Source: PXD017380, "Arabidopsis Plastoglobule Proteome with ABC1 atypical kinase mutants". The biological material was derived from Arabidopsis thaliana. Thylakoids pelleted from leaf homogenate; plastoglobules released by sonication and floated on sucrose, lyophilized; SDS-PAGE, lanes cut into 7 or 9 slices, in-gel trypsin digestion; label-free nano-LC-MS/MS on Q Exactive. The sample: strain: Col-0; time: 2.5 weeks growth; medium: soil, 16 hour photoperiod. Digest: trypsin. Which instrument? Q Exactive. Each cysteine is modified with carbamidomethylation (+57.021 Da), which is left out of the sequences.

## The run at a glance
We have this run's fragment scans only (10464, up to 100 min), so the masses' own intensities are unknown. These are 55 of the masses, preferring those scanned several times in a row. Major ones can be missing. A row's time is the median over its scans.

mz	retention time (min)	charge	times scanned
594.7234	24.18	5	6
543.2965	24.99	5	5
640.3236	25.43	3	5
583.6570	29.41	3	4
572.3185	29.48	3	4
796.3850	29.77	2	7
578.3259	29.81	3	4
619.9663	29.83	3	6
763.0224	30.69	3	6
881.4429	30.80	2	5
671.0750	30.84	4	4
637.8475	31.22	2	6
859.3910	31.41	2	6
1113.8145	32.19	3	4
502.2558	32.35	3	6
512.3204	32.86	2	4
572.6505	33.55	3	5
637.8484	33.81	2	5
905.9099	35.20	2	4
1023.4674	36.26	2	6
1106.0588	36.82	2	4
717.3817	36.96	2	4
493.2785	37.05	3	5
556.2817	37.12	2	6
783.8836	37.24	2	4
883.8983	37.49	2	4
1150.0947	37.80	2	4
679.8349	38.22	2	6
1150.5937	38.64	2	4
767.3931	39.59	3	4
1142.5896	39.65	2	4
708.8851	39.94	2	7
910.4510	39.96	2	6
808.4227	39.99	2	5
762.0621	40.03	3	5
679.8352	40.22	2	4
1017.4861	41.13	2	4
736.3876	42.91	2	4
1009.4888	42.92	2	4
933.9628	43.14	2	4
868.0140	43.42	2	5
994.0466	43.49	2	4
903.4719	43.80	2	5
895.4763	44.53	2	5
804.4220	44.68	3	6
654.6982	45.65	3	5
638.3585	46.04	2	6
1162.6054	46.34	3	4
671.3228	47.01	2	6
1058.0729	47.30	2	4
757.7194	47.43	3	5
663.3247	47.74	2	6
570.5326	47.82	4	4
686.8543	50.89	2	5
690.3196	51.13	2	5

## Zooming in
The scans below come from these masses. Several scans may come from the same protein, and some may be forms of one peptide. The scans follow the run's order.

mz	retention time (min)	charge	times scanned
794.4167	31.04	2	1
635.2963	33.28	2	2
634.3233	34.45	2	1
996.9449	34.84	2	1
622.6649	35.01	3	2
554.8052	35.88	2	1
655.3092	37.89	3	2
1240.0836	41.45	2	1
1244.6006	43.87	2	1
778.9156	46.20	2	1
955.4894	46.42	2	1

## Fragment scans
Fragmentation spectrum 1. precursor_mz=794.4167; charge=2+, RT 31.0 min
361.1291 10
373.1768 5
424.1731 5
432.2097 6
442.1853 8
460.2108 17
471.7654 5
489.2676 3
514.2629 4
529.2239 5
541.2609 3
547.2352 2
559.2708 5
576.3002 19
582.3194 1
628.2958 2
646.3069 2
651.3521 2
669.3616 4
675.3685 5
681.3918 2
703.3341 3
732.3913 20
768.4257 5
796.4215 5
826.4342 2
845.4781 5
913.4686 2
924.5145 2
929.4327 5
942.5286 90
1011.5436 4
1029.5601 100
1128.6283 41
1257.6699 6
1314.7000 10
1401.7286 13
Ranked matches:
* VSSGEVSPLGVSQVDK, 0.99
Source protein: Isoamylase 3, chloroplastic (ISA3, Q9M0S5)
Peak identities: [(471.7654, "y9^2"), (489.2676, "y4"), (541.2609, "b6-H2O"), (559.2708, "b6"), (576.3002, "y5"), (628.2958, "b7-H2O"), (646.3069, "b7"), (675.3685, "y6"), (732.3913, "y7"), (845.4781, "y8"), (913.4686, "b10"), (924.5145, "y9-H2O"), (942.5286, "y9"), (1011.5436, "y10-H2O"), (1029.5601, "y10"), (1128.6283, "y11"), (1257.6699, "y12"), (1314.7000, "y13"), (1401.7286, "y14")]

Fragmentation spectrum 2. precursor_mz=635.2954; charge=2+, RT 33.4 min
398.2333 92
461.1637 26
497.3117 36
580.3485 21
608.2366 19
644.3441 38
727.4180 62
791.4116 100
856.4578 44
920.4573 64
Ranked matches:
* EGYEFM[Oxidation]VGPPK, 0.99
Source protein: Putative elongation factor TypA-like SVR3, chloroplastic (SVR3, F4K410)
Peak identities: [(398.2333, "y4"), (461.1637, "b4-H2O"), (497.3117, "y5"), (580.3485, "y6-CH4SO"), (608.2366, "b5-H2O"), (644.3441, "y6"), (727.4180, "y7-CH4SO"), (791.4116, "y7"), (856.4578, "y8-CH4SO"), (920.4573, "y8")]

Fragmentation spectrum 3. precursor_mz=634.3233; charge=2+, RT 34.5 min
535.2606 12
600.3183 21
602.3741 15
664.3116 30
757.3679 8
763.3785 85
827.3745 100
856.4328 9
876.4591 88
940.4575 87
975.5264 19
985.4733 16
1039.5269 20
Ranked matches:
* DLVIYEM[Oxidation]NVR, 0.99
Source protein: Isoamylase 3, chloroplastic (ISA3, Q9M0S5)
Peak identities: [(664.3116, "y5"), (763.3785, "y6-CH4SO"), (827.3745, "y6"), (876.4591, "y7-CH4SO"), (940.4575, "y7"), (975.5264, "y8-CH4SO"), (1039.5269, "y8")]

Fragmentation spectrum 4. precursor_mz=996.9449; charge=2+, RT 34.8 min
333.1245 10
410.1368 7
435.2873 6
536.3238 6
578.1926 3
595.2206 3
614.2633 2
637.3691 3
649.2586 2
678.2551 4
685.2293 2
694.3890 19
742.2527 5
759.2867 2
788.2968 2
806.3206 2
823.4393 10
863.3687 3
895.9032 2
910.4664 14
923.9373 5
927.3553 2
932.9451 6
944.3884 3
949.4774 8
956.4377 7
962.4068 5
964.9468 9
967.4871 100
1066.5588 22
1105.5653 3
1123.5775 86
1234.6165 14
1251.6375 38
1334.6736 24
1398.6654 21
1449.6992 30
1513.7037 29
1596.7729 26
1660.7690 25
Ranked matches:
* GQM[Oxidation]FDM[Oxidation]QGVGSEGTTFLR, 0.99
Source protein: Putative elongation factor TypA-like SVR3, chloroplastic (SVR3, F4K410)
Peak identities: [(333.1245, "b3"), (410.1368, "int. M[Oxidation]FD"), (536.3238, "y4"), (578.1926, "b5-NH3"), (595.2206, "b5"), (637.3691, "y5"), (678.2551, "b6-CH4SO"), (694.3890, "y6"), (742.2527, "b6"), (806.3206, "b7-CH4SO"), (823.4393, "y7"), (910.4664, "y8"), (949.4774, "y9-H2O"), (962.4068, "b9-CH4SO"), (964.9468, "p-CH4SO^2"), (967.4871, "y9"), (1066.5588, "y10"), (1105.5653, "y11-H2O"), (1123.5775, "y11"), (1234.6165, "y12-NH3"), (1251.6375, "y12"), (1334.6736, "y13-CH4SO"), (1398.6654, "y13"), (1449.6992, "y14-CH4SO"), (1513.7037, "y14"), (1596.7729, "y15-CH4SO"), (1660.7690, "y15")]

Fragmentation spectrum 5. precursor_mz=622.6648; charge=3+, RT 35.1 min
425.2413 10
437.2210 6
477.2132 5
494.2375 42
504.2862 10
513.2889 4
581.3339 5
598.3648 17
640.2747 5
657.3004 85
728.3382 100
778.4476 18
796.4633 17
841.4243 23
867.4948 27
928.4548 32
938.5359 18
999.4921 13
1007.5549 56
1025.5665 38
Ranked matches:
* DPAKALTAVASGFFEN[Deamidated]VK, 0.30
Source protein: tRNA pseudouridine(55) synthase (Q9LMV4), if the peptide is right
Peak identities: [(425.2413, "b9-H2O^2"), (504.2862, "b11-H2O^2"), (513.2889, "b11^2"), (841.4243, "y7"), (867.4948, "b9"), (928.4548, "y8"), (938.5359, "b10"), (999.4921, "y9"), (1007.5549, "b11-H2O"), (1025.5665, "b11")]

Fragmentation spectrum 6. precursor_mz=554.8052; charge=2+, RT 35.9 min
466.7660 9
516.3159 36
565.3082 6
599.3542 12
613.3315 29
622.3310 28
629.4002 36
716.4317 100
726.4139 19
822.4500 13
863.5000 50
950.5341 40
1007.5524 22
Ranked matches:
* TGSFSLVLER, 0.99
Source protein: Phosphoglucan phosphatase LSF1, chloroplastic (LSF1, F4J117)
Peak identities: [(466.7660, "y8-H2O^2"), (516.3159, "y4"), (629.4002, "y5"), (716.4317, "y6"), (863.5000, "y7"), (950.5341, "y8"), (1007.5524, "y9")]

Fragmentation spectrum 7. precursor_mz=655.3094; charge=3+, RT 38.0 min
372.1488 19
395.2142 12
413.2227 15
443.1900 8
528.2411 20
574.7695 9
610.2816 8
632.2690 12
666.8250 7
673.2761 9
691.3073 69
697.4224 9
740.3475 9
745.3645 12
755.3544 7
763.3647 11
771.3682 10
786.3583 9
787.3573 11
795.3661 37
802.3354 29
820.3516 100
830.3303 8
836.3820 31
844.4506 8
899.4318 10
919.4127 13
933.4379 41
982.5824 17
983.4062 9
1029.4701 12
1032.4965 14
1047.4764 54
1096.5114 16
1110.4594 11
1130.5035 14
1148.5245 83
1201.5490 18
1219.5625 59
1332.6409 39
Ranked matches:
* DGALQM[Oxidation]LATNIEYDEHK, 0.98
Source protein: Putative elongation factor TypA-like SVR3, chloroplastic (SVR3, F4K410)
Peak identities: [(528.2411, "y4"), (574.7695, "y9^2"), (610.2816, "y10^2"), (632.2690, "b6"), (666.8250, "y11^2"), (691.3073, "y5"), (740.3475, "y12^2"), (745.3645, "b7"), (795.3661, "y13-H2O^2"), (802.3354, "y6-H2O"), (820.3516, "y6"), (899.4318, "b9-H2O"), (933.4379, "y7"), (1029.4701, "y8-H2O"), (1047.4764, "y8"), (1130.5035, "y9-H2O"), (1148.5245, "y9"), (1201.5490, "y10-H2O"), (1219.5625, "y10"), (1332.6409, "y11")]

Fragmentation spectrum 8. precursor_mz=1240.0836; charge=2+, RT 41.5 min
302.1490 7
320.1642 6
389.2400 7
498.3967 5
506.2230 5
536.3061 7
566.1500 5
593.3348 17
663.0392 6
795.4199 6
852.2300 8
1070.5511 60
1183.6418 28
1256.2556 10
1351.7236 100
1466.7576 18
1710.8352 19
Ranked matches:
* AFTADESSGM[Oxidation]DPAIGGSYLGFIEK, 0.90
Source protein: Isoamylase 3, chloroplastic (ISA3, Q9M0S5)
Peak identities: [(302.1490, "b3-H2O"), (320.1642, "b3"), (389.2400, "y3"), (506.2230, "b5"), (536.3061, "y4"), (593.3348, "y5"), (1070.5511, "y10"), (1183.6418, "y11"), (1351.7236, "y13"), (1466.7576, "y14")]

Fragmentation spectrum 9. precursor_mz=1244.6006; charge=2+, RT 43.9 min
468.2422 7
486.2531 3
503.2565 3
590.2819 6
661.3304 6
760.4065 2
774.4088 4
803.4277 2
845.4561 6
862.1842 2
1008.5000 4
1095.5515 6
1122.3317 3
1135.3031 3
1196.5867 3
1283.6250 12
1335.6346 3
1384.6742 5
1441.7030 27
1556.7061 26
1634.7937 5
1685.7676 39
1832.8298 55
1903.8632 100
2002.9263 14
Ranked matches:
* DLGSLVAFEDGTSTSYALASAQER, 0.99
Source protein: Putative elongation factor TypA-like SVR3, chloroplastic (SVR3, F4K410)
Peak identities: [(468.2422, "b5-H2O"), (486.2531, "b5"), (503.2565, "y4"), (590.2819, "y5"), (661.3304, "y6"), (774.4088, "y7"), (803.4277, "b8"), (845.4561, "y8"), (1008.5000, "y9"), (1095.5515, "y10"), (1196.5867, "y11"), (1283.6250, "y12"), (1384.6742, "y13"), (1441.7030, "y14"), (1556.7061, "y15"), (1685.7676, "y16"), (1832.8298, "y17"), (1903.8632, "y18"), (2002.9263, "y19")]

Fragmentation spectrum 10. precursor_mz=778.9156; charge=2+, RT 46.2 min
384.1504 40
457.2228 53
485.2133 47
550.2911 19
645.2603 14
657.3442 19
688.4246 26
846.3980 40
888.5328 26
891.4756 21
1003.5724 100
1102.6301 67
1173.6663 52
Ranked matches:
* YGYAVDSLLEVLSK, 0.90
Source protein: Exocyst complex component SEC15B (SEC15B, F4JHH5)
Peak identities: [(384.1504, "b3"), (688.4246, "y6"), (888.5328, "y8"), (1003.5724, "y9"), (1102.6301, "y10"), (1173.6663, "y11")]

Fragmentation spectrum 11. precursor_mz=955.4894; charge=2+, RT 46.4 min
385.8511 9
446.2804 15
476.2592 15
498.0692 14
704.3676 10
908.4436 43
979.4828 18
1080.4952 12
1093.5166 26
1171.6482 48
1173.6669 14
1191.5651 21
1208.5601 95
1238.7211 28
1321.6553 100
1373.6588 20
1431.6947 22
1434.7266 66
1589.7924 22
Ranked matches:
* SFIQLLDNAGFEELSAR, 0.99
Source protein: hypothetical protein (AT9943_LOCUS9655, A0A7G2EGU8)
Peak identities: [(446.2804, "y4"), (476.2592, "b4"), (704.3676, "y6"), (908.4436, "y8"), (979.4828, "y9"), (1093.5166, "y10"), (1208.5601, "y11"), (1321.6553, "y12"), (1434.7266, "y13")]

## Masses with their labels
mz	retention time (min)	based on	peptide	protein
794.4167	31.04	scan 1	VSSGEVSPLGVSQVDK	ISA3
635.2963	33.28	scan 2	EGYEFM[Oxidation]VGPPK	SVR3
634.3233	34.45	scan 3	DLVIYEM[Oxidation]NVR	ISA3
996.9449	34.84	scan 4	GQM[Oxidation]FDM[Oxidation]QGVGSEGTTFLR	SVR3
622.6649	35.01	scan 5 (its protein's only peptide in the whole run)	DPAKALTAVASGFFEN[Deamidated]VK (only a guess)	tRNA pseudouridine(55) synthase (Q9LMV4), if the peptide is right (rests on one peptide)
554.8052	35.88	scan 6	TGSFSLVLER	LSF1
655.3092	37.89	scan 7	DGALQM[Oxidation]LATNIEYDEHK	SVR3
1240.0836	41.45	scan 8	AFTADESSGM[Oxidation]DPAIGGSYLGFIEK	ISA3
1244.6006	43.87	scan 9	DLGSLVAFEDGTSTSYALASAQER	SVR3
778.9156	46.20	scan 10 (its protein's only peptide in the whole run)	YGYAVDSLLEVLSK	SEC15B (rests on one peptide)
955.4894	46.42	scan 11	SFIQLLDNAGFEELSAR	hypothetical protein (A0A7G2EGU8)

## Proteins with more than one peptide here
- Scans 1, 3 and 8: 3 peptides of Isoamylase 3, chloroplastic (ISA3, Q9M0S5). These scans cover residues 85-100 and 235-268 of its 764 residues.
- Scans 2, 4, 7 and 9: 4 peptides of Putative elongation factor TypA-like SVR3, chloroplastic (SVR3, F4K410). These scans cover residues 279-295, 453-463, 501-518 and 561-584 of its 675 residues.